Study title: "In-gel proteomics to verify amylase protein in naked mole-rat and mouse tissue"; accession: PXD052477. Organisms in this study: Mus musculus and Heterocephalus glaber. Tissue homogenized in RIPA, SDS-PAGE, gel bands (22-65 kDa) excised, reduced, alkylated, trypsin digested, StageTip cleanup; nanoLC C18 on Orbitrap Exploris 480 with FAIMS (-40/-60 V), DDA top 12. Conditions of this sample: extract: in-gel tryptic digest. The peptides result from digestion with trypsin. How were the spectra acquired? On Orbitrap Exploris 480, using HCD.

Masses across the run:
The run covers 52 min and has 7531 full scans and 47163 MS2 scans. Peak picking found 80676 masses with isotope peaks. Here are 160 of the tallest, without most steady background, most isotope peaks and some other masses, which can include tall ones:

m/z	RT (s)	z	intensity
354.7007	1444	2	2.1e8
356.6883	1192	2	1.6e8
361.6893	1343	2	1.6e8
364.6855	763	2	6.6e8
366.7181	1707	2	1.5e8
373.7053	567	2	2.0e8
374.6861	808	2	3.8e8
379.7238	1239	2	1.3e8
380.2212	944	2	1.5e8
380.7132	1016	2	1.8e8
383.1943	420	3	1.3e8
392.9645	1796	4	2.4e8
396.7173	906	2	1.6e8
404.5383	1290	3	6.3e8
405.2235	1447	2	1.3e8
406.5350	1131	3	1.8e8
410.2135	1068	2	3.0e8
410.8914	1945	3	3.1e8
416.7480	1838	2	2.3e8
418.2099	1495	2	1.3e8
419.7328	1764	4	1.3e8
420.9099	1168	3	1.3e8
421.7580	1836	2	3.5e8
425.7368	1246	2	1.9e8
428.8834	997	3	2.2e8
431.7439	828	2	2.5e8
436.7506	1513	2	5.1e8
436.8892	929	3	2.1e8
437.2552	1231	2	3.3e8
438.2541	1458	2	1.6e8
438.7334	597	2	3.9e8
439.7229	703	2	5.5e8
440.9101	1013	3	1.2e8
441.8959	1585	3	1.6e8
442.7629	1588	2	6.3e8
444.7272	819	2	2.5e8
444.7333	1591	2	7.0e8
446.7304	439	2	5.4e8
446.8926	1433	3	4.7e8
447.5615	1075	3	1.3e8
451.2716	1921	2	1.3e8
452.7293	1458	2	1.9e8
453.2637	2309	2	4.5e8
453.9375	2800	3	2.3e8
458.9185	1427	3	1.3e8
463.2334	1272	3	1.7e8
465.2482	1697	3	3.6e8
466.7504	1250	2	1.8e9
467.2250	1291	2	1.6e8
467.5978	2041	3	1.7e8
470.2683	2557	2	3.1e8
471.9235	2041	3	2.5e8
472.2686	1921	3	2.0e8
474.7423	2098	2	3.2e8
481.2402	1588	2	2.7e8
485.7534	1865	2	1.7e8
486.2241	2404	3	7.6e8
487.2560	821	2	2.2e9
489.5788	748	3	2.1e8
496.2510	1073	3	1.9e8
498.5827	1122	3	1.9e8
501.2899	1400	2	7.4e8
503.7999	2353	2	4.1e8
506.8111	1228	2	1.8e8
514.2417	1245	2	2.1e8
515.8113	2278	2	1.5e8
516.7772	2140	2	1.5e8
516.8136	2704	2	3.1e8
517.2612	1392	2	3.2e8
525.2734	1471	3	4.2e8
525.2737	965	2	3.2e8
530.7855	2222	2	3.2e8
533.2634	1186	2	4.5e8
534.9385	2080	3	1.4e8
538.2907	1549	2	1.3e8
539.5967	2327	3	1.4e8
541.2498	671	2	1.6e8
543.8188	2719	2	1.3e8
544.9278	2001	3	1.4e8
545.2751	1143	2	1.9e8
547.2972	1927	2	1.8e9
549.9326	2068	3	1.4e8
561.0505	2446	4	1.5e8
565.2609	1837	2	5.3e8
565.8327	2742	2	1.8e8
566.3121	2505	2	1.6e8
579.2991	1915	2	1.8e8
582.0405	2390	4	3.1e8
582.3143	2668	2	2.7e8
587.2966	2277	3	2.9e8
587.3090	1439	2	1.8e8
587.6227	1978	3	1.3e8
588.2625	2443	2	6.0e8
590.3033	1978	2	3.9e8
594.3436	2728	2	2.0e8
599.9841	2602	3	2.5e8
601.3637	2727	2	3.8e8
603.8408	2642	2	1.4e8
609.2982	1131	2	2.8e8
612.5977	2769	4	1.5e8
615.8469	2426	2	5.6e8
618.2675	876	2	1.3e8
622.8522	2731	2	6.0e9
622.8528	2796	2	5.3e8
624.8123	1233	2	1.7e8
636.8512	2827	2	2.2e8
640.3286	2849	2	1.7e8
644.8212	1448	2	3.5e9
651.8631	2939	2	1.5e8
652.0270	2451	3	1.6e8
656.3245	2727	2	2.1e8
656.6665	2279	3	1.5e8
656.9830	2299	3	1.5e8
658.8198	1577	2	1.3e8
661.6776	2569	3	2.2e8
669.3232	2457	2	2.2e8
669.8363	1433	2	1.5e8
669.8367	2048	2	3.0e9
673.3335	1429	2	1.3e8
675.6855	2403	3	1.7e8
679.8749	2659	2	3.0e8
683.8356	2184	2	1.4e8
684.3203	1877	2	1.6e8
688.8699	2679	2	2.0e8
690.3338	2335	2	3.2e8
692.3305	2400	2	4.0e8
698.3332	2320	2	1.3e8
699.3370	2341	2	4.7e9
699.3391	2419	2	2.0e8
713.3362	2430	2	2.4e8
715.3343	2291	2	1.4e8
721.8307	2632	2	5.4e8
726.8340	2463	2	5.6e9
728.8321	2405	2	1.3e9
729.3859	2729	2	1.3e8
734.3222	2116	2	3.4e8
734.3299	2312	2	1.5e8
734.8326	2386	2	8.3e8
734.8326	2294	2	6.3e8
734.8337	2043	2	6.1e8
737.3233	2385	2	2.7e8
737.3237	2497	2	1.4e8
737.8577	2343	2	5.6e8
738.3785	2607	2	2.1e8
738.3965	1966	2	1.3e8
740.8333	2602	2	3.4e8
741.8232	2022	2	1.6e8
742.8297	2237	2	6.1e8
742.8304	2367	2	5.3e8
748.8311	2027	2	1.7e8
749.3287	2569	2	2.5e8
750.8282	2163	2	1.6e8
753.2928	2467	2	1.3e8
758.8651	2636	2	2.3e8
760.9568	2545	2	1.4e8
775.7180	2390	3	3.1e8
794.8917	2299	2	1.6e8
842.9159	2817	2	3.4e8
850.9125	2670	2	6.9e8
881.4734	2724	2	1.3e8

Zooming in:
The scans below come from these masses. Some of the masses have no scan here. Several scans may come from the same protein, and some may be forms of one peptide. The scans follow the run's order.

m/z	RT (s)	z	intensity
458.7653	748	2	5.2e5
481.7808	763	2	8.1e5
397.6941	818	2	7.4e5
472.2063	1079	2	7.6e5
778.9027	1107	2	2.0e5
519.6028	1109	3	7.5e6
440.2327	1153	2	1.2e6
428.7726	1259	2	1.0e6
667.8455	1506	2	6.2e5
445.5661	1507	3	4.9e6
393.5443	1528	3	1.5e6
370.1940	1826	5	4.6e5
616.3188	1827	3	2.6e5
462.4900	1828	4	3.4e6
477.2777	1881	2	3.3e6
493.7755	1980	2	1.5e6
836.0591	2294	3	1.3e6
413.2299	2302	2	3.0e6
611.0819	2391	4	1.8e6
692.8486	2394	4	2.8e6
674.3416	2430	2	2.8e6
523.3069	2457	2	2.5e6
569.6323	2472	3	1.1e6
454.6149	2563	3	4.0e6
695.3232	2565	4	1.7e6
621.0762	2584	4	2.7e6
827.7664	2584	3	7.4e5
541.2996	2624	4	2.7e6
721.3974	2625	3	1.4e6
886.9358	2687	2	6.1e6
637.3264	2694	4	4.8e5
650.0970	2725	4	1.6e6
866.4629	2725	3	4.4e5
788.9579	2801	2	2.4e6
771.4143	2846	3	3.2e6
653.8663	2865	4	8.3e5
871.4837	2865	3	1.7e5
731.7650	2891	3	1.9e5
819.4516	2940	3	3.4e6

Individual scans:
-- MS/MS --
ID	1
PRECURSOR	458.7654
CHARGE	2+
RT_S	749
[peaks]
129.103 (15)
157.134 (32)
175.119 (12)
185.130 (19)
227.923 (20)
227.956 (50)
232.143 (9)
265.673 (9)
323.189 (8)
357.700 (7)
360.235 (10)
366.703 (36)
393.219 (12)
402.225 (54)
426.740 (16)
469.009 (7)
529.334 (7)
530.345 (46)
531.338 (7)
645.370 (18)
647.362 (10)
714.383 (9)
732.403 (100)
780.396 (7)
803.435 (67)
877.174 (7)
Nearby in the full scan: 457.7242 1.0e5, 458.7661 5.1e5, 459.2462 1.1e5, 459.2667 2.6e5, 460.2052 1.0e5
Plausible peptides: {"IASDGLKGR": "99%"}
What each peak is: 157.134 a(2), 175.119 y(1), 185.130 b(2), 232.143 y(2), 265.673 y(5)++, 323.189 y(6)++, 357.700 y(7)-H2O++, 360.235 y(3), 366.703 y(7)++, 393.219 y(8)-H2O++, 402.225 y(8)++, 530.345 y(5), 645.370 y(6), 714.383 y(7)-H2O, 732.403 y(7), 803.435 y(8)

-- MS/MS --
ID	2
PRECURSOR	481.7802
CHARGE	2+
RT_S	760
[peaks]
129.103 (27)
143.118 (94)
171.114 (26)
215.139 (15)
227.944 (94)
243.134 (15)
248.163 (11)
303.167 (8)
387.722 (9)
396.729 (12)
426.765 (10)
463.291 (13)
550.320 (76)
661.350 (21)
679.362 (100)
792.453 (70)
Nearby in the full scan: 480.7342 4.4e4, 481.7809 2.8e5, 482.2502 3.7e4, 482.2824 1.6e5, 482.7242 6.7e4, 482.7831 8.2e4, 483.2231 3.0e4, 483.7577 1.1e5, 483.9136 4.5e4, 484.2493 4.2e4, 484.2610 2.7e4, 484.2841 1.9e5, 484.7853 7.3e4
Plausible peptides: {"GIIESSKTK": "99%"}
What each peak is: 129.103 y(1)-H2O, 143.118 a(2), 171.114 b(2), 215.139 int. IE-CO, 243.134 int. IE, 248.163 y(2), 303.167 int. SSK, 387.722 y(7)-H2O++, 396.729 y(7)++, 463.291 y(4), 550.320 y(5), 661.350 y(6)-H2O, 679.362 y(6), 792.453 y(7)

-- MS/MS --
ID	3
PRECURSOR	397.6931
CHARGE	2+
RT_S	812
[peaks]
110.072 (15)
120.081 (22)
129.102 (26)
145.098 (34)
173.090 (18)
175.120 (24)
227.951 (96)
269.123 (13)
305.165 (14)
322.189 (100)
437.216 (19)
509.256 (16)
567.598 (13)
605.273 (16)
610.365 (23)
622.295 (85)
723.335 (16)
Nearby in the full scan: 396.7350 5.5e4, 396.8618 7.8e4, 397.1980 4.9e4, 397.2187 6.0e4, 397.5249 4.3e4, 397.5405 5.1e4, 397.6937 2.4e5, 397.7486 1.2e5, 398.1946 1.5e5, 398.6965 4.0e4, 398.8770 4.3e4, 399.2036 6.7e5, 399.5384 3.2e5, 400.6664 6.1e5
Plausible peptides: {"ATNADFR": "99%"}
What each peak is: 120.081 F immonium, 145.098 a(2), 173.090 b(2), 175.120 y(1), 269.123 b(3)-H2O, 305.165 y(2)-NH3, 322.189 y(2), 437.216 y(3), 605.273 y(5)-NH3, 622.295 y(5), 723.335 y(6)

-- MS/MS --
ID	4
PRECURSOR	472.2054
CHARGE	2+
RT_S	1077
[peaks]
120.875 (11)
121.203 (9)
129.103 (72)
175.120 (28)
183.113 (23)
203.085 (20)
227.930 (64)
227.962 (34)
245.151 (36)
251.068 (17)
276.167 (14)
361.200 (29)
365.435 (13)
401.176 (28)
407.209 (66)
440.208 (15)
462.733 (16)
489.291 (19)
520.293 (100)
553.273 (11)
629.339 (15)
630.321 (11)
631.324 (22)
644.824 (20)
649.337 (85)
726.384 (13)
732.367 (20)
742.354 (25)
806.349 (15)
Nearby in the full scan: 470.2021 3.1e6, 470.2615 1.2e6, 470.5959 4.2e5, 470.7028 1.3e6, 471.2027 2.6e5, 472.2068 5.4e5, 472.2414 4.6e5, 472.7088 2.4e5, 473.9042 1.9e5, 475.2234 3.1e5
Plausible peptides: {"M[Oxidation]M[Oxidation]EIMTR": "50%", "M[Oxidation]M[Oxidation]ELMTR": "50%"}
These differ only by I and L, which have the same mass.
What each peak is (first sequence): 175.120 y(1), 276.167 y(2), 407.209 y(3), 440.208 p-CH4SO++, 520.293 y(4), 631.324 y(5)-H2O, 649.337 y(5)

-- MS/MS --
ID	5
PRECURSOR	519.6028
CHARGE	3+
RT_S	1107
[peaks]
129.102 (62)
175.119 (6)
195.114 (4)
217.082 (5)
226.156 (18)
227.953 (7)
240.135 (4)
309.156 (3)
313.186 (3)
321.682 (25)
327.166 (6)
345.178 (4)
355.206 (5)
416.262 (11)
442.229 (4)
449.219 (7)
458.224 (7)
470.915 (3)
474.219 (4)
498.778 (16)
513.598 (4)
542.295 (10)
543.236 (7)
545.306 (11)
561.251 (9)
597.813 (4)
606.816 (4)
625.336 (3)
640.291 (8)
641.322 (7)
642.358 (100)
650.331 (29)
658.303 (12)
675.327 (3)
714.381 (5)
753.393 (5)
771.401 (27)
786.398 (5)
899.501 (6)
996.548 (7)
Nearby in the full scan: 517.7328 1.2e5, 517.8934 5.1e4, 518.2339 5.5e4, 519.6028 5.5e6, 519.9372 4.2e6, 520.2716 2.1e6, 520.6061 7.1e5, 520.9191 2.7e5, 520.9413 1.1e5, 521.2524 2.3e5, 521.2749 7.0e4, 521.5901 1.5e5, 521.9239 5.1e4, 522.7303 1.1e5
Plausible peptides: {"[Acetyl]-SKSESPKEPEQLR": "99%"}
What each peak is: 175.119 y(1), 217.082 int. SE, 226.156 int. PK, 240.135 b(2)-H2O, 313.186 int. SPK, 321.682 y(5)++, 327.166 b(3)-H2O, 345.178 b(3), 416.262 y(3), 442.229 int. ESPK, 449.219 b(8)-H2O++, 458.224 b(8)++, 474.219 b(4), 498.778 y(8)++, 513.598 p-H2O+++, 542.295 y(9)++, 543.236 b(5)-H2O, 545.306 y(4), 561.251 b(5), 597.813 y(10)-H2O++, 606.816 y(10)++, 625.336 y(5)-NH3, 640.291 b(6)-H2O, 641.322 y(11)-H2O++, 642.358 y(5), 650.331 y(11)++, 658.303 b(6), 714.381 y(12)++, 753.393 y(6)-H2O, 771.401 y(6), 786.398 b(7), 899.501 y(7), 996.548 y(8)

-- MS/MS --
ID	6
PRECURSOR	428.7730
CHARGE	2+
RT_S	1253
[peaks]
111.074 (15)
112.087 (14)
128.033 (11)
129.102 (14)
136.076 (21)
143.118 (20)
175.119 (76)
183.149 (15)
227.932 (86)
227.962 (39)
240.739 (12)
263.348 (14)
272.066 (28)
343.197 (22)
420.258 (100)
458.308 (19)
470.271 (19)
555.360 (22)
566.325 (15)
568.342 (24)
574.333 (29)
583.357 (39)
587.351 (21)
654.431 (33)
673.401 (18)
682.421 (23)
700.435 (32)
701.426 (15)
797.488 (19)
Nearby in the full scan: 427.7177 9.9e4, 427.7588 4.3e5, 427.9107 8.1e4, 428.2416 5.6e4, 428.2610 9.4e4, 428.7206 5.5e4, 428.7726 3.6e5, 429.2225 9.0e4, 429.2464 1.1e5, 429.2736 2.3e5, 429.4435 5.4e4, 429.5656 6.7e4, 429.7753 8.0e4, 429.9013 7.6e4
Plausible peptides: {"RIEAIVR": "98%"}
What each peak is: 112.087 R-NH3 immonium, 175.119 y(1), 420.258 p-NH3++, 458.308 y(4), 470.271 b(4), 555.360 a(5), 566.325 b(5)-NH3, 583.357 b(5), 587.351 y(5), 654.431 a(6), 682.421 b(6), 700.435 y(6)

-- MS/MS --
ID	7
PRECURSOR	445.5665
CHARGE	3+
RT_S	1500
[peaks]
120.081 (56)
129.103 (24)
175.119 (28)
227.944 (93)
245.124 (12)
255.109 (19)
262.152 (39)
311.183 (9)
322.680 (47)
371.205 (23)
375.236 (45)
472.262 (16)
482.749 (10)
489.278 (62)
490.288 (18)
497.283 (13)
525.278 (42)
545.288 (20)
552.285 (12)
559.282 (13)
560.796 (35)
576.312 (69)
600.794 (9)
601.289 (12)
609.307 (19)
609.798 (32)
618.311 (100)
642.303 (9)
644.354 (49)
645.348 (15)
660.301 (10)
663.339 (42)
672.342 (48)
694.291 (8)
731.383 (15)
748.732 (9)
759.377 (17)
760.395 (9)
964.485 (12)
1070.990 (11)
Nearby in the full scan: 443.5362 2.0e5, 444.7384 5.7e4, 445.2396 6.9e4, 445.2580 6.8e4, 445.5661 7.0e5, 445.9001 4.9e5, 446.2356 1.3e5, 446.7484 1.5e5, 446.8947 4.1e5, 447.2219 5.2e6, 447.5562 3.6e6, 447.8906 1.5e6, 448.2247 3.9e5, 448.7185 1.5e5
Plausible peptides: {"VDRPGFSSNLSR": "99%"}
What each peak is: 120.081 F immonium, 175.119 y(1), 245.124 y(2)-NH3, 262.152 y(2), 311.183 int. RPG, 371.205 b(3), 375.236 y(3), 482.749 y(9)++, 489.278 y(4), 497.283 a(5), 525.278 b(5), 552.285 y(10)-NH3++, 559.282 y(5)-NH3, 560.796 y(10)++, 576.312 y(5), 609.307 y(11)-H2O++, 609.798 y(11)-NH3++, 618.311 y(11)++, 644.354 a(6), 663.339 y(6), 672.342 b(6), 731.383 a(7), 759.377 b(7), 964.485 y(9)

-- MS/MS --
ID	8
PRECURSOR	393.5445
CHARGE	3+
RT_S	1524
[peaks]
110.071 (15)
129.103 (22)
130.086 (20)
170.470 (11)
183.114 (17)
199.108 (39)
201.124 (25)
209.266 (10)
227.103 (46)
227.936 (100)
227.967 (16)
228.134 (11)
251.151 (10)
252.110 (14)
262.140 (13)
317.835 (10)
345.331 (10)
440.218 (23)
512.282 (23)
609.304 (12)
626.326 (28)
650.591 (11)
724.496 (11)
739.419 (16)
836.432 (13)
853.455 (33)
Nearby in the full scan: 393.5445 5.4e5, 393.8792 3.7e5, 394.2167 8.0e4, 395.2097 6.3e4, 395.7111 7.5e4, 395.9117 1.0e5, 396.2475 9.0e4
Plausible peptides: {"PEVNINHLDK": "99%"}
What each peak is: 110.071 H immonium, 129.103 y(1)-H2O, 130.086 y(1)-NH3, 199.108 a(2), 227.103 b(2), 228.134 int. NI, 251.151 int. HL, 252.110 int. NH, 262.140 y(2), 440.218 b(4), 512.282 y(4), 609.304 y(5)-NH3, 626.326 y(5), 836.432 y(7)-NH3, 853.455 y(7)

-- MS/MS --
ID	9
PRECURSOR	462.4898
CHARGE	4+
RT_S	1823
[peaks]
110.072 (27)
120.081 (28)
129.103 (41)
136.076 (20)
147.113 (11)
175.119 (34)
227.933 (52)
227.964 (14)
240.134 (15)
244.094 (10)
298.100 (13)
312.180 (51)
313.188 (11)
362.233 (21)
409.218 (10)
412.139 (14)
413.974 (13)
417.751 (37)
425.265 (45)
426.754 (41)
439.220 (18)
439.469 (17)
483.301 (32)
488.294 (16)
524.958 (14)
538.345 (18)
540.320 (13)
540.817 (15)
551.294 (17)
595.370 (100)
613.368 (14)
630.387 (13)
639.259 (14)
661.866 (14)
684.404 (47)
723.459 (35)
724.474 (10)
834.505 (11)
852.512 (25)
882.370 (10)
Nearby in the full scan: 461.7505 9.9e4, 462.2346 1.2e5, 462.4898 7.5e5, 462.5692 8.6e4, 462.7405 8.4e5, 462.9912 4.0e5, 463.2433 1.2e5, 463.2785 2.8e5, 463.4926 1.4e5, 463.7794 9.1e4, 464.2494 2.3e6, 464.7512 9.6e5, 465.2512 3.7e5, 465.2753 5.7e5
Plausible peptides: {"NC[Carbamidomethyl]HLNENIEKGLLHR": "99%"}
What each peak is: 110.072 H immonium, 175.119 y(1), 244.094 int. NE, 312.180 y(2), 362.233 y(6)++, 412.139 b(3), 417.751 y(7)-H2O++, 425.265 y(3), 426.754 y(7)++, 483.301 y(8)++, 524.958 y(13)+++, 538.345 y(4), 540.320 y(9)++, 540.817 y(9)++ 13C, 595.370 y(5), 639.259 b(5), 661.866 y(11)++, 723.459 y(6), 834.505 y(7)-H2O, 852.512 y(7)

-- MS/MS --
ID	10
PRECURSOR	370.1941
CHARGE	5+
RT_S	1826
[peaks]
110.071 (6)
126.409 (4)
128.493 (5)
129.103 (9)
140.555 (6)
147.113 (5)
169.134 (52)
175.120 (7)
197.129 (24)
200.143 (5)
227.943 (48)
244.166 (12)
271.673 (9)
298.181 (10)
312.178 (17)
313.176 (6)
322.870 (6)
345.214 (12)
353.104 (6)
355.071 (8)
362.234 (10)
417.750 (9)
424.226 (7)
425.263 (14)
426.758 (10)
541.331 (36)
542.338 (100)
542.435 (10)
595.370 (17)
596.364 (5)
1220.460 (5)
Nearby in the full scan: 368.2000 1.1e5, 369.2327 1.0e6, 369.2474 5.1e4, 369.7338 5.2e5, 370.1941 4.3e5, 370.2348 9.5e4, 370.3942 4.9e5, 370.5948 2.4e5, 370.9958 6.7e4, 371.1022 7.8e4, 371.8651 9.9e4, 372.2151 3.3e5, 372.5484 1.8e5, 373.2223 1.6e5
The same neutral mass as scan 9, at another charge and at about the same time. Shared peaks include that scan's y(1), y(2), y(3), y(5), y(6)++ and y(7)++.
Plausible peptides: {"NC[Carbamidomethyl]HLNENIEKGLLHR": "90%"}
What each peak is: 110.071 H immonium, 175.120 y(1), 312.178 y(2), 362.234 y(6)++, 417.750 y(7)-H2O++, 425.263 y(3), 426.758 y(7)++, 595.370 y(5)

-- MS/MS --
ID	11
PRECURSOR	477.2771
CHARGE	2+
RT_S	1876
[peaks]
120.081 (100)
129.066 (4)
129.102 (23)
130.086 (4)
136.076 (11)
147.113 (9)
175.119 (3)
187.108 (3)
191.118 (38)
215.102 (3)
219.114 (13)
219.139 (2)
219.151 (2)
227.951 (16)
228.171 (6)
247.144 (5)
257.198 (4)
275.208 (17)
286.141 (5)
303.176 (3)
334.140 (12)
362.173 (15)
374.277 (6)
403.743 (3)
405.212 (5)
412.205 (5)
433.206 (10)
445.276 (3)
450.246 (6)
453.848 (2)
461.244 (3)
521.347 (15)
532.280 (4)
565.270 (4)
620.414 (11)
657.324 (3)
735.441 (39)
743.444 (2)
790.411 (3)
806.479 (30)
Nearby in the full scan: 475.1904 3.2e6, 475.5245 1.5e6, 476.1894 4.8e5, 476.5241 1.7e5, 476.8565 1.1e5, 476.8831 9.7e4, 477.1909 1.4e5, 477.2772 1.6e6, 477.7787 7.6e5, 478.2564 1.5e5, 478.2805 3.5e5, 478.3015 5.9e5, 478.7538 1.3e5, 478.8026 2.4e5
Plausible peptides: {"FADVFVKK": "99%"}
What each peak is: 120.081 F immonium, 129.102 y(1)-H2O, 130.086 y(1)-NH3, 147.113 y(1), 187.108 int. DV-CO, 191.118 a(2), 215.102 int. DV, 219.114 b(2), 219.151 int. VF-CO, 228.171 int. VK, 247.144 int. VF, 257.198 y(2)-H2O, 275.208 y(2), 286.141 int. ADV, 334.140 b(3), 362.173 int. DVF, 374.277 y(3), 403.743 y(7)++, 405.212 a(4), 433.206 b(4), 521.347 y(4), 620.414 y(5), 735.441 y(6), 790.411 b(7)-NH3, 806.479 y(7)

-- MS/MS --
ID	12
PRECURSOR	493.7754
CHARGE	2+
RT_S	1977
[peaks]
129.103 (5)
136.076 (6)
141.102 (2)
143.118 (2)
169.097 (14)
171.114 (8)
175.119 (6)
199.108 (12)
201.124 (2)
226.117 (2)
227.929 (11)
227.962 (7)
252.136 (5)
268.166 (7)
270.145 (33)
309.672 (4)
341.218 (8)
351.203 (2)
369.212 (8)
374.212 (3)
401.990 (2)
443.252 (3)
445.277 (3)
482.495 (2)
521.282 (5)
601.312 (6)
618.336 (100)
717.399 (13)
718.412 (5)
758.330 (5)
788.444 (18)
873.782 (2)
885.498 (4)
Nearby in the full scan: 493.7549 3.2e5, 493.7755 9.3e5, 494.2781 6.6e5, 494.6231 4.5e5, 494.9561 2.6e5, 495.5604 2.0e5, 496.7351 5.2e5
Plausible peptides: {"TPAVPFAQR": "99%"}
What each peak is: 141.102 int. PA-CO, 169.097 int. PA, 171.114 a(2), 175.119 y(1), 199.108 b(2), 252.136 b(3)-H2O, 268.166 int. PAV, 270.145 b(3), 309.672 y(5)++, 341.218 a(4), 351.203 b(4)-H2O, 369.212 b(4), 374.212 y(3), 443.252 y(8)++, 521.282 y(4), 601.312 y(5)-NH3, 618.336 y(5), 717.399 y(6), 788.444 y(7), 885.498 y(8)

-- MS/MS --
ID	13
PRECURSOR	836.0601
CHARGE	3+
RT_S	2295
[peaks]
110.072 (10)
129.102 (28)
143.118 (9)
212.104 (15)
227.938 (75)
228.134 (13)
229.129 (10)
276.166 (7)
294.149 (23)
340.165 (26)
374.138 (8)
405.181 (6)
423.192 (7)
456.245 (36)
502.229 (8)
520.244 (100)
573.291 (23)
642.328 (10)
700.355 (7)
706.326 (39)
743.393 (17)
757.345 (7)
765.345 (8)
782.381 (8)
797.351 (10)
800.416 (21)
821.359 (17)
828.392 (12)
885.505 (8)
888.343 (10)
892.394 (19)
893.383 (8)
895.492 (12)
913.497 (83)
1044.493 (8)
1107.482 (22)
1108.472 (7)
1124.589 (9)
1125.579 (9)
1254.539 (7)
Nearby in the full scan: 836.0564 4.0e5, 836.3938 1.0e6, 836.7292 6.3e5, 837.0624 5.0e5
Plausible peptides: {"GLGLKSDELPNQM[Oxidation]SQADWPEM[Oxidation]K": "99%"}
What each peak is: 129.102 y(1)-H2O, 143.118 a(2), 212.104 int. PN, 228.134 b(3), 294.149 y(2), 340.165 int. PNQ, 374.138 int. PEM[Oxidation], 405.181 y(3)-H2O, 423.192 y(3), 456.245 y(4)-CH4SO, 502.229 y(4)-H2O, 520.244 y(4), 642.328 y(5)-CH4SO, 700.355 b(13)++, 706.326 y(5), 797.351 y(13)++, 800.416 b(8), 821.359 y(6), 828.392 y(7)-CH4SO, 885.505 a(9), 892.394 y(7), 895.492 b(9)-H2O, 913.497 b(9), 1107.482 y(9), 1124.589 b(11)

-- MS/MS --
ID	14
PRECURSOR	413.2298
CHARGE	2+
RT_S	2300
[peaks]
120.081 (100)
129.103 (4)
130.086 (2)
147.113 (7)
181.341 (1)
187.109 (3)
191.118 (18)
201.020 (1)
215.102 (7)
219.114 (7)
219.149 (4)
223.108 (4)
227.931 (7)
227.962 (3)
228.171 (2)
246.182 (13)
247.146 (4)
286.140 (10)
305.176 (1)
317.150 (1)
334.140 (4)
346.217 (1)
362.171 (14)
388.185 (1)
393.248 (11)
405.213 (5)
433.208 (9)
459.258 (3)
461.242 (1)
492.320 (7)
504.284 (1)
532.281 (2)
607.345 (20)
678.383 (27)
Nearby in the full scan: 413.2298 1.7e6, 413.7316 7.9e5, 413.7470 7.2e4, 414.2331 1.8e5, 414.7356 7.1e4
Relative to scan 11, this peptide measures about 128.09 Da lighter. Shared peaks include scan 11's b(2), b(3), b(4) and y(1). Shifted by that mass: scan 11's y(3) to 246.182 (y(2) here), y(4) to 393.248 (y(3) here), y(5) to 492.320 (y(4) here), y(6) to 607.345 (y(5) here), y(7) to 678.383 (y(6) here).
Plausible peptides: {"FADVFVK": "99%"}
What each peak is: 120.081 F immonium, 129.103 y(1)-H2O, 130.086 y(1)-NH3, 147.113 y(1), 187.109 int. DV-CO, 191.118 a(2), 215.102 int. DV, 219.114 b(2), 219.149 int. VF-CO, 228.171 y(2)-H2O, 246.182 y(2), 247.146 int. VF, 286.140 int. ADV, 334.140 b(3), 362.171 int. DVF, 393.248 y(3), 405.213 a(4), 433.208 b(4), 461.242 int. DVFV, 492.320 y(4), 607.345 y(5), 678.383 y(6)

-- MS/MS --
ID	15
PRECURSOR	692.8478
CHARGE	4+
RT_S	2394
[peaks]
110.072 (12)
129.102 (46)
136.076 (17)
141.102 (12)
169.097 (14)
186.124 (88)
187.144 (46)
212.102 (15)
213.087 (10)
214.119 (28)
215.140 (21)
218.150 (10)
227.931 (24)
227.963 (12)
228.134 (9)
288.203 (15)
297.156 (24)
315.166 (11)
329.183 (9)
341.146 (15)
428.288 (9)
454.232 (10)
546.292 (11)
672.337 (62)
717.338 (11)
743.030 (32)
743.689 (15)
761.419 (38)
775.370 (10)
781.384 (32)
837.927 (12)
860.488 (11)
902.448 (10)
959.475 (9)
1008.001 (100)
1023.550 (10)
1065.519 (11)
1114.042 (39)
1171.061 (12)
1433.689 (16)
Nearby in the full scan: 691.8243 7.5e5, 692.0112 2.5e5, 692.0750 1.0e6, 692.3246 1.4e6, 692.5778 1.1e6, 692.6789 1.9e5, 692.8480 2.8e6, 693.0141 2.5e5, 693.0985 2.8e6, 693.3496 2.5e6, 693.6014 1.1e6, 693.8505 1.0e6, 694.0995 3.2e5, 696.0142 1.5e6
Plausible peptides: {"NVTLNPDPNEIKSYC[Carbamidomethyl]YVSKEELR": "99%"}
What each peak is: 136.076 Y immonium, 186.124 a(2), 187.144 int. TL-CO, 212.102 int. NP, 213.087 int. PD, 214.119 b(2), 215.140 int. TL, 228.134 int. LN, 288.203 y(2), 297.156 b(3)-H2O, 315.166 b(3), 329.183 y(5)-NH3++, 341.146 int. PNE, 454.232 int. PNEI, 546.292 y(4), 672.337 y(16)+++, 717.338 y(11)++, 743.030 y(18)+++, 761.419 y(6), 781.384 y(12)++, 837.927 y(13)++, 860.488 y(7), 902.448 y(14)++, 959.475 y(15)++, 1008.001 y(16)++, 1023.550 y(8), 1065.519 y(17)++, 1114.042 y(18)++, 1171.061 y(19)++, 1433.689 y(11)

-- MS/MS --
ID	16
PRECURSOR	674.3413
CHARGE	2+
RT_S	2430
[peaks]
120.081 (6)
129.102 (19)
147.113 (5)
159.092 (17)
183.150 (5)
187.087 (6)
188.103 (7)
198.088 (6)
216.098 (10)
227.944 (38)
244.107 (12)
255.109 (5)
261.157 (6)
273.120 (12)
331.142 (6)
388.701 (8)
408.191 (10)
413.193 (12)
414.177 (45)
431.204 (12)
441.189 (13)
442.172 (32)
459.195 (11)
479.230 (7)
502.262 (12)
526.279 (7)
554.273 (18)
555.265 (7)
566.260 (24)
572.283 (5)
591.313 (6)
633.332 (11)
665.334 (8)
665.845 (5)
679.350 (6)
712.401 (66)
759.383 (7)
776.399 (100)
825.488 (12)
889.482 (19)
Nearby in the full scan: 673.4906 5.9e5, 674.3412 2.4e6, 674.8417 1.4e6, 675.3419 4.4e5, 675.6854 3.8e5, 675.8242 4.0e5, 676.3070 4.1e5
Plausible peptides: {"QSGWLPISAM[Oxidation]NK": "99%"}
What each peak is: 129.102 y(1)-H2O, 147.113 y(1), 159.092 W immonium, 188.103 a(2), 198.088 b(2)-H2O, 216.098 b(2), 244.107 int. GW, 255.109 b(3)-H2O, 261.157 y(2), 273.120 b(3), 331.142 int. SGW, 388.701 y(7)++, 408.191 y(3), 431.204 a(4), 441.189 b(4)-H2O, 442.172 b(4)-NH3, 459.195 b(4), 479.230 y(4), 502.262 y(5)-CH4SO, 554.273 b(5)-H2O, 566.260 y(5), 572.283 b(5), 665.334 p-H2O++, 679.350 y(6), 712.401 y(7)-CH4SO, 776.399 y(7), 825.488 y(8)-CH4SO, 889.482 y(8)

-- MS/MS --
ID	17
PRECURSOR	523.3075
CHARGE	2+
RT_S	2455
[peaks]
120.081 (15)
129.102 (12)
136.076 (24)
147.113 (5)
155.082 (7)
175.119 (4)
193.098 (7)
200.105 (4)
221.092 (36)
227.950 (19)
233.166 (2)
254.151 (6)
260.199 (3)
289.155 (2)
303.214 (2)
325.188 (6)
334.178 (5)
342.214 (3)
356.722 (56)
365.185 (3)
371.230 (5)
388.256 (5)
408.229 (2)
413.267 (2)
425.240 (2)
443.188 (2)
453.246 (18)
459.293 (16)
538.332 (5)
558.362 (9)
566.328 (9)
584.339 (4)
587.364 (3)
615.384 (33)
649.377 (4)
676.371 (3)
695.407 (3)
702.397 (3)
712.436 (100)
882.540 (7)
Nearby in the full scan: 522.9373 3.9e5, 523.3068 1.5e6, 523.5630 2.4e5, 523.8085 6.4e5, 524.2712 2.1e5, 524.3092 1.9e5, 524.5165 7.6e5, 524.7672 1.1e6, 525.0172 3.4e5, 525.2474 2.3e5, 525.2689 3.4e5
Plausible peptides: {"YGLPGVAQLK": "99%"}
What each peak is: 129.102 y(1)-H2O, 136.076 Y immonium, 147.113 y(1), 155.082 int. PG, 193.098 a(2), 200.105 int. AQ, 221.092 b(2), 254.151 int. PGV, 260.199 y(2), 325.188 int. GLPG, 334.178 b(3), 356.722 y(7)++, 371.230 y(3)-NH3, 388.256 y(3), 413.267 y(8)++, 453.246 int. PGVAQ, 459.293 y(4), 558.362 y(5), 566.328 int. PGVAQL, 615.384 y(6), 695.407 y(7)-NH3, 712.436 y(7), 882.540 y(9)

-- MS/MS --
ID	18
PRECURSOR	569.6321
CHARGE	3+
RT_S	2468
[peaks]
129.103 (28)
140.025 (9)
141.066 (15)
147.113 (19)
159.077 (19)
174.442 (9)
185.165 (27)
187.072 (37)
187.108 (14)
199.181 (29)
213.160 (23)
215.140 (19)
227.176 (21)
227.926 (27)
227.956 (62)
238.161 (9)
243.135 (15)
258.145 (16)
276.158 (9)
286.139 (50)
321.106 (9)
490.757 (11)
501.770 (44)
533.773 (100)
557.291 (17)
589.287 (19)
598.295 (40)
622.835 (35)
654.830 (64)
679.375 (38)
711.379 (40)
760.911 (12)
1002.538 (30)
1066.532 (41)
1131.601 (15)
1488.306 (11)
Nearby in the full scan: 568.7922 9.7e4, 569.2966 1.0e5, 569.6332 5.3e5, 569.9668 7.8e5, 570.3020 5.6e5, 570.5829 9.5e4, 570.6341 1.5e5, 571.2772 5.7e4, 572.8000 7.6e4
Plausible peptides: {"ADVLLEPFRSGVM[Oxidation]EK": "99%"}
What each peak is: 129.103 y(1)-H2O, 147.113 y(1), 159.077 a(2), 185.165 int. VL-CO, 187.072 b(2), 199.181 int. LL-CO, 213.160 int. VL, 215.140 int. LE-CO, 227.176 int. LL, 243.135 int. LE, 258.145 a(3), 276.158 y(2), 286.139 b(3), 501.770 y(9)-CH4SO++, 533.773 y(9)++, 589.287 y(10)-H2O++, 598.295 y(10)++, 622.835 y(11)-CH4SO++, 654.830 y(11)++, 679.375 y(12)-CH4SO++, 711.379 y(12)++, 760.911 y(13)++, 1002.538 y(9)-CH4SO, 1066.532 y(9)

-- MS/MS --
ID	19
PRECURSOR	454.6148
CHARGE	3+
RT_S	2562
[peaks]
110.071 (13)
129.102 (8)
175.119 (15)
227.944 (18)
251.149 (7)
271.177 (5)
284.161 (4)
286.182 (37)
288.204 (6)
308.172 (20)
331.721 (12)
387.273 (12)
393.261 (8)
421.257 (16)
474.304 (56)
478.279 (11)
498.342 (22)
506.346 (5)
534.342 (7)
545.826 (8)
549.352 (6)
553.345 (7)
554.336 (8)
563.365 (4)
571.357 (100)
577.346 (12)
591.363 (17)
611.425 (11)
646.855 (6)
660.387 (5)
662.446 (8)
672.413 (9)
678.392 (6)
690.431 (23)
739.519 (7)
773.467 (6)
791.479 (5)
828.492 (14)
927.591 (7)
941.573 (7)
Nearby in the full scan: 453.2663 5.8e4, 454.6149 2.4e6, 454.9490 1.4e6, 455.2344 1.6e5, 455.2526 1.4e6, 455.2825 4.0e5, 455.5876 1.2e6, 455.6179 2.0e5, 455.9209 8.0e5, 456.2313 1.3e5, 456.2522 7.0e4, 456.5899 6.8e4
Plausible peptides: no reliable match

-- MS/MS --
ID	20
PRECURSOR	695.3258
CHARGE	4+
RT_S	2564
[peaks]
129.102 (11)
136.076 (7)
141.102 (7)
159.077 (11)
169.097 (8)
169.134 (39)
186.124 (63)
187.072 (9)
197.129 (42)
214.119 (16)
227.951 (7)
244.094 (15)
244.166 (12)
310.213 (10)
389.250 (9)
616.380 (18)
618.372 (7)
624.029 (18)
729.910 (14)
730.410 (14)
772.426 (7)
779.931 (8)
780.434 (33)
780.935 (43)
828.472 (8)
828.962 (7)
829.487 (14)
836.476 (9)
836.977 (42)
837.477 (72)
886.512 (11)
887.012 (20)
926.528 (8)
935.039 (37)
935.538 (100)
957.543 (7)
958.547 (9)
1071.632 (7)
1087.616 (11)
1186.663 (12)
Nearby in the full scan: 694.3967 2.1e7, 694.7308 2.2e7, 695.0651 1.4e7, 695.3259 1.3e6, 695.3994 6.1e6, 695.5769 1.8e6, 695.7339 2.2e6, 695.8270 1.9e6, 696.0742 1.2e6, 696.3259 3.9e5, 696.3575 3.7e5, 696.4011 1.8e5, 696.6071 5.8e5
Plausible peptides: none found

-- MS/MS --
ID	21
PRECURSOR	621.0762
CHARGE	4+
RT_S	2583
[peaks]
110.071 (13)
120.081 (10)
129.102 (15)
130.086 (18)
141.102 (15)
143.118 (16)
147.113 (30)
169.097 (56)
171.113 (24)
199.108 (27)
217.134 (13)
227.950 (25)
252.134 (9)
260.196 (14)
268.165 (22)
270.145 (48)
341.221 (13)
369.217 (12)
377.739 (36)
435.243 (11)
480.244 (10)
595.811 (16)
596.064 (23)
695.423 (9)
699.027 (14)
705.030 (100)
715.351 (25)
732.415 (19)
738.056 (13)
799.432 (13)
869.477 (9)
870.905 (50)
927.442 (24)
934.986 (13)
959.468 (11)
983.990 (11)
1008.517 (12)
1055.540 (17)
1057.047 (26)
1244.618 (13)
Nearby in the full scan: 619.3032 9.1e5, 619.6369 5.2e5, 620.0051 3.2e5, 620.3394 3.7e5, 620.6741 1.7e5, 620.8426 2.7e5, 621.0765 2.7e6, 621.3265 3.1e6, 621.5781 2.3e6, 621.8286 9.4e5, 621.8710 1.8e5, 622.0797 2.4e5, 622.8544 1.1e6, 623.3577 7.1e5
Compared with scan 12, the neutral mass is about 1494.74 Da heavier. Shared peaks include that scan's b(2), b(3) and b(4). Shifted by that mass, divided by the ion's charge: scan 12's y(5)++ to 1057.047 (y(18)++ here).
Plausible peptides: {"TPAVPFAQRDPFVGEHTEEILK": "90%"}
What each peak is: 110.071 H immonium, 120.081 F immonium, 129.102 y(1)-H2O, 130.086 y(1)-NH3, 141.102 int. PA-CO, 147.113 y(1), 169.097 int. PA, 171.113 a(2), 199.108 b(2), 252.134 b(3)-H2O, 260.196 y(2), 268.165 int. PAV, 270.145 b(3), 341.221 a(4), 369.217 b(4), 435.243 y(7)++, 595.811 y(21)++++, 596.064 y(21)++++ 13C, 705.030 y(18)+++, 715.351 int. PFAQRD, 732.415 y(6), 738.056 y(19)+++, 869.477 y(7), 934.986 y(16)++, 1008.517 y(17)++, 1055.540 y(9), 1057.047 y(18)++

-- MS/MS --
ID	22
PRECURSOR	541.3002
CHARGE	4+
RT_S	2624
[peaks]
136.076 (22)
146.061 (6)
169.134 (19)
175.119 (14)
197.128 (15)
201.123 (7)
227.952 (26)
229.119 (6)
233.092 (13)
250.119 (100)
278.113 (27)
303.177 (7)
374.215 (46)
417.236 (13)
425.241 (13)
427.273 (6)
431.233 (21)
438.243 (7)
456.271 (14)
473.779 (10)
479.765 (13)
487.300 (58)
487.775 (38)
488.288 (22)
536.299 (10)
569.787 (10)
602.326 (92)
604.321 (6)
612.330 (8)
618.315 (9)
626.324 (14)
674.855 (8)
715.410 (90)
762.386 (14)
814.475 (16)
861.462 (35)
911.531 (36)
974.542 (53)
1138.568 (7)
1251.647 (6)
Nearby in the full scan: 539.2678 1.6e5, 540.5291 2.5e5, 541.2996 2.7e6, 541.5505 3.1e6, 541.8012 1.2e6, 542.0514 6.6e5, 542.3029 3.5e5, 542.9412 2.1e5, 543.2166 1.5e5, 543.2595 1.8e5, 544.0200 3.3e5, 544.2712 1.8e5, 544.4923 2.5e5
Plausible peptides: {"NYPEGHKAAAVLPVLDLAQR": "99%"}
What each peak is: 136.076 Y immonium, 169.134 int. PV-CO, 175.119 y(1), 197.128 int. PV, 201.123 int. LD-CO, 229.119 int. LD, 250.119 a(2), 278.113 b(2), 303.177 y(2), 374.215 y(3), 425.241 int. PVLD, 456.271 y(8)++, 487.300 y(4), 569.787 b(11)++, 602.326 y(5), 626.324 b(12)++, 674.855 b(13)++, 715.410 y(6), 814.475 y(7), 911.531 y(8), 1138.568 b(11), 1251.647 b(12)

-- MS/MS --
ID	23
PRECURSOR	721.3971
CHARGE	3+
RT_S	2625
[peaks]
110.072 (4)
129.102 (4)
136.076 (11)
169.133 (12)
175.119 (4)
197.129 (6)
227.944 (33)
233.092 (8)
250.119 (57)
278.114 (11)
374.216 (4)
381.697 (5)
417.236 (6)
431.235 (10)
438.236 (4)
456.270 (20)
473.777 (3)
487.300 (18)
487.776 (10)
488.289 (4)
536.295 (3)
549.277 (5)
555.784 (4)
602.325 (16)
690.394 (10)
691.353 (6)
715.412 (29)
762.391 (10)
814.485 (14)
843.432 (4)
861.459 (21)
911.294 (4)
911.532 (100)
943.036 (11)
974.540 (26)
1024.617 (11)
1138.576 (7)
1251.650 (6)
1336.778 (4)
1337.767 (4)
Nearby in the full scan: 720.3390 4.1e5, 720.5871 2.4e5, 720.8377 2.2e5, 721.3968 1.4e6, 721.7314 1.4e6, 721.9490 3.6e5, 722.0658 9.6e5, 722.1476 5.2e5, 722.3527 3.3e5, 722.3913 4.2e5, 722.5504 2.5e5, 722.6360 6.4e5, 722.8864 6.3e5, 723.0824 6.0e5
Same neutral mass as scan 22, in a different charge state and at about the same time. Shared peaks include scan 22's y(1), y(3), y(4), y(5), y(6), y(7), y(8) and y(8)++.
Plausible peptides: {"NYPEGHKAAAVLPVLDLAQR": "99%"}
What each peak is: 110.072 H immonium, 136.076 Y immonium, 169.133 int. PV-CO, 175.119 y(1), 197.129 int. PV, 250.119 a(2), 278.114 b(2), 374.216 y(3), 456.270 y(8)++, 487.300 y(4), 549.277 int. PEGHK, 602.325 y(5), 715.412 y(6), 814.485 y(7), 911.532 y(8), 943.036 y(18)++, 1024.617 y(9), 1138.576 b(11), 1251.650 b(12)

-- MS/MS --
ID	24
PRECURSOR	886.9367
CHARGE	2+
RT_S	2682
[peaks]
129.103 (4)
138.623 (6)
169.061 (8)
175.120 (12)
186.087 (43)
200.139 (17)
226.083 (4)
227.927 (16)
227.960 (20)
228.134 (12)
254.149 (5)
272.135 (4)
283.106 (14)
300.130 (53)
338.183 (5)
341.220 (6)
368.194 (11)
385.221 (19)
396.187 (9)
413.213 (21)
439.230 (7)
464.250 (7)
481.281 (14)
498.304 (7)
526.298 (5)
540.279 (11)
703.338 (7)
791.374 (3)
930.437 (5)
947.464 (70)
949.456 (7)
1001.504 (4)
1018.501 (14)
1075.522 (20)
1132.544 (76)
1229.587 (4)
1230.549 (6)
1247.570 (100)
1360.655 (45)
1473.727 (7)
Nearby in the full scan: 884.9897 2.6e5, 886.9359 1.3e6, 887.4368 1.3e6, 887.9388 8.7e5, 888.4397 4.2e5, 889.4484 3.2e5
Plausible peptides: {"GQNLLDGGAPFYTTYR": "99%"}
What each peak is: 169.061 b(2)-NH3, 175.120 y(1), 186.087 b(2), 200.139 int. NL-CO, 228.134 int. NL, 272.135 a(3), 283.106 b(3)-NH3, 300.130 b(3), 338.183 y(2), 341.220 int. NLL, 385.221 a(4), 396.187 b(4)-NH3, 413.213 b(4), 439.230 y(3), 498.304 a(5), 526.298 b(5), 540.279 y(4), 703.338 y(5), 930.437 y(7)-NH3, 947.464 y(7), 1018.501 y(8), 1075.522 y(9), 1132.544 y(10), 1230.549 y(11)-NH3, 1247.570 y(11), 1360.655 y(12), 1473.727 y(13)

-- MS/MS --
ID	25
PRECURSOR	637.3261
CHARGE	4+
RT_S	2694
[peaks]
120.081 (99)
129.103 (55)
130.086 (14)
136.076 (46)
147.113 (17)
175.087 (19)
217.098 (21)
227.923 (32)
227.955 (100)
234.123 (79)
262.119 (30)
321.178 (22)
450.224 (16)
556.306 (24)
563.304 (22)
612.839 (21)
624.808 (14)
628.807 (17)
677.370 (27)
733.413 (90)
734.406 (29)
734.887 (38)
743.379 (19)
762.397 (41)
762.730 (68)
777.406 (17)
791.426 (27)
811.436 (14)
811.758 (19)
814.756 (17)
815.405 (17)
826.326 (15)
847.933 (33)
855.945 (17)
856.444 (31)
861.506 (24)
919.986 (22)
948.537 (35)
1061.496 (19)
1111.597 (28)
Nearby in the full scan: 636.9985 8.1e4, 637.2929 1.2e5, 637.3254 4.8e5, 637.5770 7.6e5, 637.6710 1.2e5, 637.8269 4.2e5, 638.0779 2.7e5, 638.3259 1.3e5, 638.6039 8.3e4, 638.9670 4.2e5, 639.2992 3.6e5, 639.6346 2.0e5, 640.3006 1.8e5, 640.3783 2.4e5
Plausible peptides: {"NFGFNQKEIDELYSKGIIESSK": "99%"}
What each peak is: 120.081 F immonium, 129.103 y(1)-H2O, 130.086 y(1)-NH3, 136.076 Y immonium, 147.113 y(1), 217.098 y(4)-NH3++, 234.123 a(2), 262.119 b(2), 321.178 y(3), 450.224 y(4), 556.306 y(10)++, 563.304 y(5), 612.839 y(11)++, 677.370 y(12)++, 733.413 y(7), 734.887 y(13)++, 743.379 y(19)+++, 762.397 y(20)+++, 762.730 y(20)+++ 13C, 791.426 y(14)++, 855.945 y(15)++, 856.444 y(15)++ 13C, 861.506 y(8), 919.986 y(16)++, 948.537 y(9), 1061.496 b(9)-NH3, 1111.597 y(10)

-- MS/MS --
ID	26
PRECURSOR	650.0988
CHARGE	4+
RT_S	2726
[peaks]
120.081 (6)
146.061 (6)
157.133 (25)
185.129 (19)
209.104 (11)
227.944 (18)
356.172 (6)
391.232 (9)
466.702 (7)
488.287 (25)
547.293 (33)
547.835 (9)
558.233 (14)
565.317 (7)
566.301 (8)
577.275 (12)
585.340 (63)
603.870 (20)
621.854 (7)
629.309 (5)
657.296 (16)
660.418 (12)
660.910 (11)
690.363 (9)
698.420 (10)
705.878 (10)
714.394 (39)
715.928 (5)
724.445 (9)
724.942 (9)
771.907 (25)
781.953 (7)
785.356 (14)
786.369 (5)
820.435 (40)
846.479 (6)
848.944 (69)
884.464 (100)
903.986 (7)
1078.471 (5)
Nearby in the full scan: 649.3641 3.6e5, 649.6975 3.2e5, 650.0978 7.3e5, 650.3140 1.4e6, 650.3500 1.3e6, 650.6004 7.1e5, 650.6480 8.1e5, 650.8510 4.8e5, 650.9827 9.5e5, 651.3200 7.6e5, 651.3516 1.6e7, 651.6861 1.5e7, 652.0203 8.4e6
Plausible peptides: {"ERGSFLTDEDQLLSPRPAPLLSR": "90%"}
What each peak is: 120.081 F immonium, 577.275 b(5), 603.870 y(11)++, 660.418 y(12)++, 690.363 b(6), 715.928 y(13)-NH3++, 724.445 y(13)++, 724.942 y(13)++ 13C, 781.953 y(14)++, 846.479 y(15)++, 903.986 y(16)++

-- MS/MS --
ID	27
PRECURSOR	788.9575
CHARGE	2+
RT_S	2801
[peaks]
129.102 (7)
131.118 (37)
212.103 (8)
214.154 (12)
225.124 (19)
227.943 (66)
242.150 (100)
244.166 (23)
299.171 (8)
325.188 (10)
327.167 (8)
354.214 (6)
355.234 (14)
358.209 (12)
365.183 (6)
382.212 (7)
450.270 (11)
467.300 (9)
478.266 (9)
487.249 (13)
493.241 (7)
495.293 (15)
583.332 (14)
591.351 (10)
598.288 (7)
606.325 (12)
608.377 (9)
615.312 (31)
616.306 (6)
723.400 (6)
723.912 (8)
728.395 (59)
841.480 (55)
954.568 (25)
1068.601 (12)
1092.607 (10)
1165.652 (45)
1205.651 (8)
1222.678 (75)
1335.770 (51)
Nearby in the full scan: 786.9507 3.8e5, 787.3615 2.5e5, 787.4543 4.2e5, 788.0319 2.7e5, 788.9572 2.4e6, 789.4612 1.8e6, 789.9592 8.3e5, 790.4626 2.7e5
Plausible peptides: {"LQLGPNLLLQENPK": "99%"}
What each peak is: 129.102 y(1)-H2O, 212.103 int. PN, 214.154 a(2), 225.124 b(2)-NH3, 242.150 b(2), 244.166 y(2), 299.171 int. QLG, 325.188 int. PNL, 355.234 b(3), 358.209 y(3), 382.212 int. LGPN, 487.249 y(4), 583.332 y(10)++, 598.288 y(5)-NH3, 606.325 b(6)-NH3, 615.312 y(5), 728.395 y(6), 841.480 y(7), 954.568 y(8), 1068.601 y(9), 1165.652 y(10), 1205.651 y(11)-NH3, 1222.678 y(11), 1335.770 y(12)

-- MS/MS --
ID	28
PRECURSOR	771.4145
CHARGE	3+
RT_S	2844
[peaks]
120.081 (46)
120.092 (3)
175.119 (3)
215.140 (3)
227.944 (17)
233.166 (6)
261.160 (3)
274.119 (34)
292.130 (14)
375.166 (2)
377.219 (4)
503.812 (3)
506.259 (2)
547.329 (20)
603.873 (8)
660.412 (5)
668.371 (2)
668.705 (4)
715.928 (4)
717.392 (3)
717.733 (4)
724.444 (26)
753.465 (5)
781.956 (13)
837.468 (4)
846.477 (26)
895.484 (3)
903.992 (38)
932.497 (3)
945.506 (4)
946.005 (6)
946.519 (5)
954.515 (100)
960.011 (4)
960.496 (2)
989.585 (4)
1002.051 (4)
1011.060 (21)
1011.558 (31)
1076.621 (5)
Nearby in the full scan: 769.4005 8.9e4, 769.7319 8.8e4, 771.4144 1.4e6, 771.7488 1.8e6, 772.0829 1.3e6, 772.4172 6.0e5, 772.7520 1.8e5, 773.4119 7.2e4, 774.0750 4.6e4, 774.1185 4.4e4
Against scan 26, the neutral mass is about 285.14 Da lighter. Recurring here: scan 26's y(11)++, y(12)++, y(13)++, y(14)++, y(15)++ and y(16)++. Moved by the same mass: that scan's b(5) to 292.130 (b(3) here).
Plausible peptides: {"GSFLTDEDQLLSPRPAPLLSR": "99%"}
What each peak is: 120.081 F immonium, 175.119 y(1), 215.140 int. LT, 233.166 int. FL-CO, 261.160 int. FL, 274.119 b(3)-H2O, 292.130 b(3), 503.812 y(9)++, 506.259 b(5), 547.329 y(10)++, 603.873 y(11)++, 660.412 y(12)++, 715.928 y(13)-NH3++, 724.444 y(13)++, 753.465 y(7), 781.956 y(14)++, 837.468 y(15)-H2O++, 846.477 y(15)++, 895.484 y(16)-NH3++, 903.992 y(16)++, 945.506 y(17)-H2O++, 946.005 y(17)-NH3++, 954.515 y(17)++, 960.496 b(18)-H2O++, 989.585 y(9)-NH3, 1002.051 y(18)-H2O++, 1011.060 y(18)++, 1011.558 y(18)++ 13C, 1076.621 y(10)-NH3

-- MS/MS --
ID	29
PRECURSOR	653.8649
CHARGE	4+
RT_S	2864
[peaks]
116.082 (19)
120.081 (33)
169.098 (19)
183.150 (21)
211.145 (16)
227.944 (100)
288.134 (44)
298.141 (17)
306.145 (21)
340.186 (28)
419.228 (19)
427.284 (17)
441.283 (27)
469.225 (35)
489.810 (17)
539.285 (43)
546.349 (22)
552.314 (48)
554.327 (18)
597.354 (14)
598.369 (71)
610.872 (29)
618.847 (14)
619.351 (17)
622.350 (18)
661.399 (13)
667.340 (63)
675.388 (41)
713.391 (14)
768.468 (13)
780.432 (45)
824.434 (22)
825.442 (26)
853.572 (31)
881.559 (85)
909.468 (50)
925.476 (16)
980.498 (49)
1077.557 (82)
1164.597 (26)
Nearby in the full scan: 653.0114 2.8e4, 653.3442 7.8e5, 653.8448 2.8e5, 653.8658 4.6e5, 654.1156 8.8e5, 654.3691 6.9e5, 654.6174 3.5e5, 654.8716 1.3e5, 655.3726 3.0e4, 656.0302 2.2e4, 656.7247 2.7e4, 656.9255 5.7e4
Plausible peptides: {"RLKAELGIPLEEVSPAEIDYITR": "99%"}
What each peak is: 169.098 int. PA, 183.150 int. IP-CO, 211.145 int. IP, 298.141 int. PAE, 340.186 int. PLE, 441.283 b(8)++, 489.810 b(9)++, 539.285 y(9)++, 546.349 b(10)++, 552.314 y(4), 598.369 b(5), 610.872 b(11)++, 667.340 y(5), 675.388 b(12)++, 768.468 b(7), 780.432 y(6), 881.559 b(8), 909.468 y(7), 980.498 y(8), 1077.557 y(9), 1164.597 y(10)

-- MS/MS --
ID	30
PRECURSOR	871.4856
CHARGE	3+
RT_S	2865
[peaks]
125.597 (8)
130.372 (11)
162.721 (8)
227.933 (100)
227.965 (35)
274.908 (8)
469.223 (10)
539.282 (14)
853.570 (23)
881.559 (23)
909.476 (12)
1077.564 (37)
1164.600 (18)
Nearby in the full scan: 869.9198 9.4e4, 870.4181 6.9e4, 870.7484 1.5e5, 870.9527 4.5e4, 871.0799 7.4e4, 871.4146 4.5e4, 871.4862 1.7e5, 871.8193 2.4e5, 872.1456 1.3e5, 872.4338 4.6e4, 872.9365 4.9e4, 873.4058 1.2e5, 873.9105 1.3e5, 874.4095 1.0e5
The same neutral mass as scan 29, in a different charge state and at about the same time. Shared peaks include scan 29's b(8), y(7), y(9), y(9)++ and y(10).
Plausible peptides: {"RLKAELGIPLEEVSPAEIDYITR": "60%", "other": "40%"}
What each peak is: 539.282 y(9)++, 853.570 a(8), 881.559 b(8), 909.476 y(7), 1077.564 y(9), 1164.600 y(10)

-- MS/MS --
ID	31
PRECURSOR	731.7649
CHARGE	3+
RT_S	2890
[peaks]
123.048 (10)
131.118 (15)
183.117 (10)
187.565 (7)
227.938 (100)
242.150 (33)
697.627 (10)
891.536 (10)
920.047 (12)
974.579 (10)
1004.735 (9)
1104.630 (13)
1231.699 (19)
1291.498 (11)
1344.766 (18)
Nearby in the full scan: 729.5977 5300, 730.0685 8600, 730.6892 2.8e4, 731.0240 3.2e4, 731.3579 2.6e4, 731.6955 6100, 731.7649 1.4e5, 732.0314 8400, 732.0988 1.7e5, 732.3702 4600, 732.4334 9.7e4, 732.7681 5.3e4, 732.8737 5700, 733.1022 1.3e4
Against scan 27, this peptide measures about 616.37 Da heavier. Shared peaks include that scan's b(2). Moved by the same mass: scan 27's y(3) to 974.579 (y(8) here), y(5) to 1231.699 (y(10) here), y(6) to 1344.766 (y(11) here).
Plausible peptides: {"LQLGPNLLLQENPKLIYAR": "60%", "other": "40%"}
What each peak is: 242.150 b(2), 974.579 y(8), 1231.699 y(10), 1344.766 y(11)

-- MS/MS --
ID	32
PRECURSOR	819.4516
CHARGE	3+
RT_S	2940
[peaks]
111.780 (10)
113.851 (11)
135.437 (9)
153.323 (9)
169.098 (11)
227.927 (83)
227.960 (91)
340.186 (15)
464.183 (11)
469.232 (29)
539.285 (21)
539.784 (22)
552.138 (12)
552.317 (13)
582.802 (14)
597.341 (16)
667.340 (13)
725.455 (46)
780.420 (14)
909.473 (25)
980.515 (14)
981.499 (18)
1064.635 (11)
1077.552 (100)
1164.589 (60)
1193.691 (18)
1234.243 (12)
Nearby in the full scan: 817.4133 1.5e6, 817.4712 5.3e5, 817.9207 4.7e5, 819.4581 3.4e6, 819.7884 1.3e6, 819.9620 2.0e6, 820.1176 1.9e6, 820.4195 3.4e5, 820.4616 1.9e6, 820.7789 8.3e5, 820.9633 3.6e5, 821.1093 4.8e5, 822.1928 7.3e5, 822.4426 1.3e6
Relative to scan 29, this peptide measures about 156.10 Da lighter. Shared peaks include that scan's y(4), y(5), y(6), y(7), y(8), y(9), y(9)++ and y(10). Shifted by that mass, divided by the ion's charge: scan 29's b(8) to 725.455 (b(7) here), b(12)++ to 597.341 (b(11)++ here).
Plausible peptides: {"LKAELGIPLEEVSPAEIDYITR": "90%"}
What each peak is: 169.098 int. PA, 340.186 int. PLE, 469.232 int. PLEE, 539.285 y(9)++, 539.784 y(9)++ 13C, 552.317 y(4), 582.802 y(10)++, 597.341 b(11)++, 667.340 y(5), 725.455 b(7), 780.420 y(6), 909.473 y(7), 980.515 y(8), 1064.635 b(10), 1077.552 y(9), 1164.589 y(10), 1193.691 b(11)

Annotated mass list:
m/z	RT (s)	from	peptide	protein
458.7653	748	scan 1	IASDGLKGR	Rps3a
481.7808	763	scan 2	GIIESSKTK	AMACR
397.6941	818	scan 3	ATNADFR	Endog
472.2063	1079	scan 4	M[Oxidation]M[Oxidation]EIMTR (I or L uncertain)	Rps3a
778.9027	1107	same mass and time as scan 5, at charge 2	[Acetyl]-SKSESPKEPEQLR	Hnrnpa1
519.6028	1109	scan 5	[Acetyl]-SKSESPKEPEQLR	Hnrnpa1
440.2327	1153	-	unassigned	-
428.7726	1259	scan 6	RIEAIVR	Ndufv2
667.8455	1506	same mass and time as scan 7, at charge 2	VDRPGFSSNLSR	AMACR
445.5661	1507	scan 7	VDRPGFSSNLSR	AMACR
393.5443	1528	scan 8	PEVNINHLDK	Idi1
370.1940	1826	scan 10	NC[Carbamidomethyl]HLNENIEKGLLHR	Idi1
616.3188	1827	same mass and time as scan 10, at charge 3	NC[Carbamidomethyl]HLNENIEKGLLHR	Idi1
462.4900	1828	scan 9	NC[Carbamidomethyl]HLNENIEKGLLHR	Idi1
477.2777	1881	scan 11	FADVFVKK	AMACR
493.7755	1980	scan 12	TPAVPFAQR	AMACR
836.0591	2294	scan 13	GLGLKSDELPNQM[Oxidation]SQADWPEM[Oxidation]K	AMACR
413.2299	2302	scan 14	FADVFVK	AMACR
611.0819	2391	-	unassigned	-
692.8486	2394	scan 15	NVTLNPDPNEIKSYC[Carbamidomethyl]YVSKEELR	Idi1
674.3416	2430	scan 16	QSGWLPISAM[Oxidation]NK	Ndufv2
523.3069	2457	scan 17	YGLPGVAQLK	Endog
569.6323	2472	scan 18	ADVLLEPFRSGVM[Oxidation]EK	AMACR
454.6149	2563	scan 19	unassigned	-
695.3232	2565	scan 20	unassigned	-
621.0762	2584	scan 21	TPAVPFAQRDPFVGEHTEEILK	AMACR
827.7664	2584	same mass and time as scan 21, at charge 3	TPAVPFAQRDPFVGEHTEEILK	AMACR
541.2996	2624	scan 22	NYPEGHKAAAVLPVLDLAQR	Ndufv2
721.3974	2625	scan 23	NYPEGHKAAAVLPVLDLAQR	Ndufv2
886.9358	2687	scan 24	GQNLLDGGAPFYTTYR	AMACR
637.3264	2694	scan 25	NFGFNQKEIDELYSKGIIESSK	AMACR
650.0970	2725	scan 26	ERGSFLTDEDQLLSPRPAPLLSR	AMACR
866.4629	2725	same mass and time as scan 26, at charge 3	ERGSFLTDEDQLLSPRPAPLLSR	AMACR
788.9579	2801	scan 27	LQLGPNLLLQENPK	AMACR
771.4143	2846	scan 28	GSFLTDEDQLLSPRPAPLLSR	AMACR
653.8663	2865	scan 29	RLKAELGIPLEEVSPAEIDYITR	Idi1
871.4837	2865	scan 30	RLKAELGIPLEEVSPAEIDYITR (uncertain)	Idi1, if the peptide is right
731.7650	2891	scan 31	LQLGPNLLLQENPKLIYAR (uncertain)	AMACR, if the peptide is right
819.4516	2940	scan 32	LKAELGIPLEEVSPAEIDYITR	Idi1

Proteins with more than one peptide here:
- Scans 1 and 4: 2 peptides of Small ribosomal subunit protein eS1 (Rps3a, P97351, Mus musculus). These scans cover residues 57-65 and 168-174 of its 264 residues.
- Scans 2, 7, 11, 12, 13, 14, 18, 21, 24, 25, 26, 27 and 28: 13 peptides of Alpha-methylacyl-CoA racemase (AMACR, G5BQ98, Heterocephalus glaber). These scans cover residues 34-45, 73-101, 209-224, 247-268, 271-278 and 311-379 of its 382 residues. Scan 31 may belong here too.
- Scans 3 and 17: 2 peptides of Endonuclease (Endog, A0AAX6PDC5, Heterocephalus glaber). These scans cover residues 69-78 and 129-135 of its 299 residues.
- Scans 6, 16, 22 and 23: 3 peptides of NADH dehydrogenase [ubiquinone] flavoprotein 2, mitochondrial (Ndufv2, A0AAX6PJ83, Heterocephalus glaber). These scans cover residues 81-119 of its 268 residues.
- Scans 8, 9, 10, 15, 29 and 32: 5 peptides of isopentenyl-diphosphate Delta-isomerase (Idi1, G5BUS6, Heterocephalus glaber). These scans cover residues 61-70, 97-111, 170-192 and 217-239 of its 286 residues. Scan 30 may belong here too.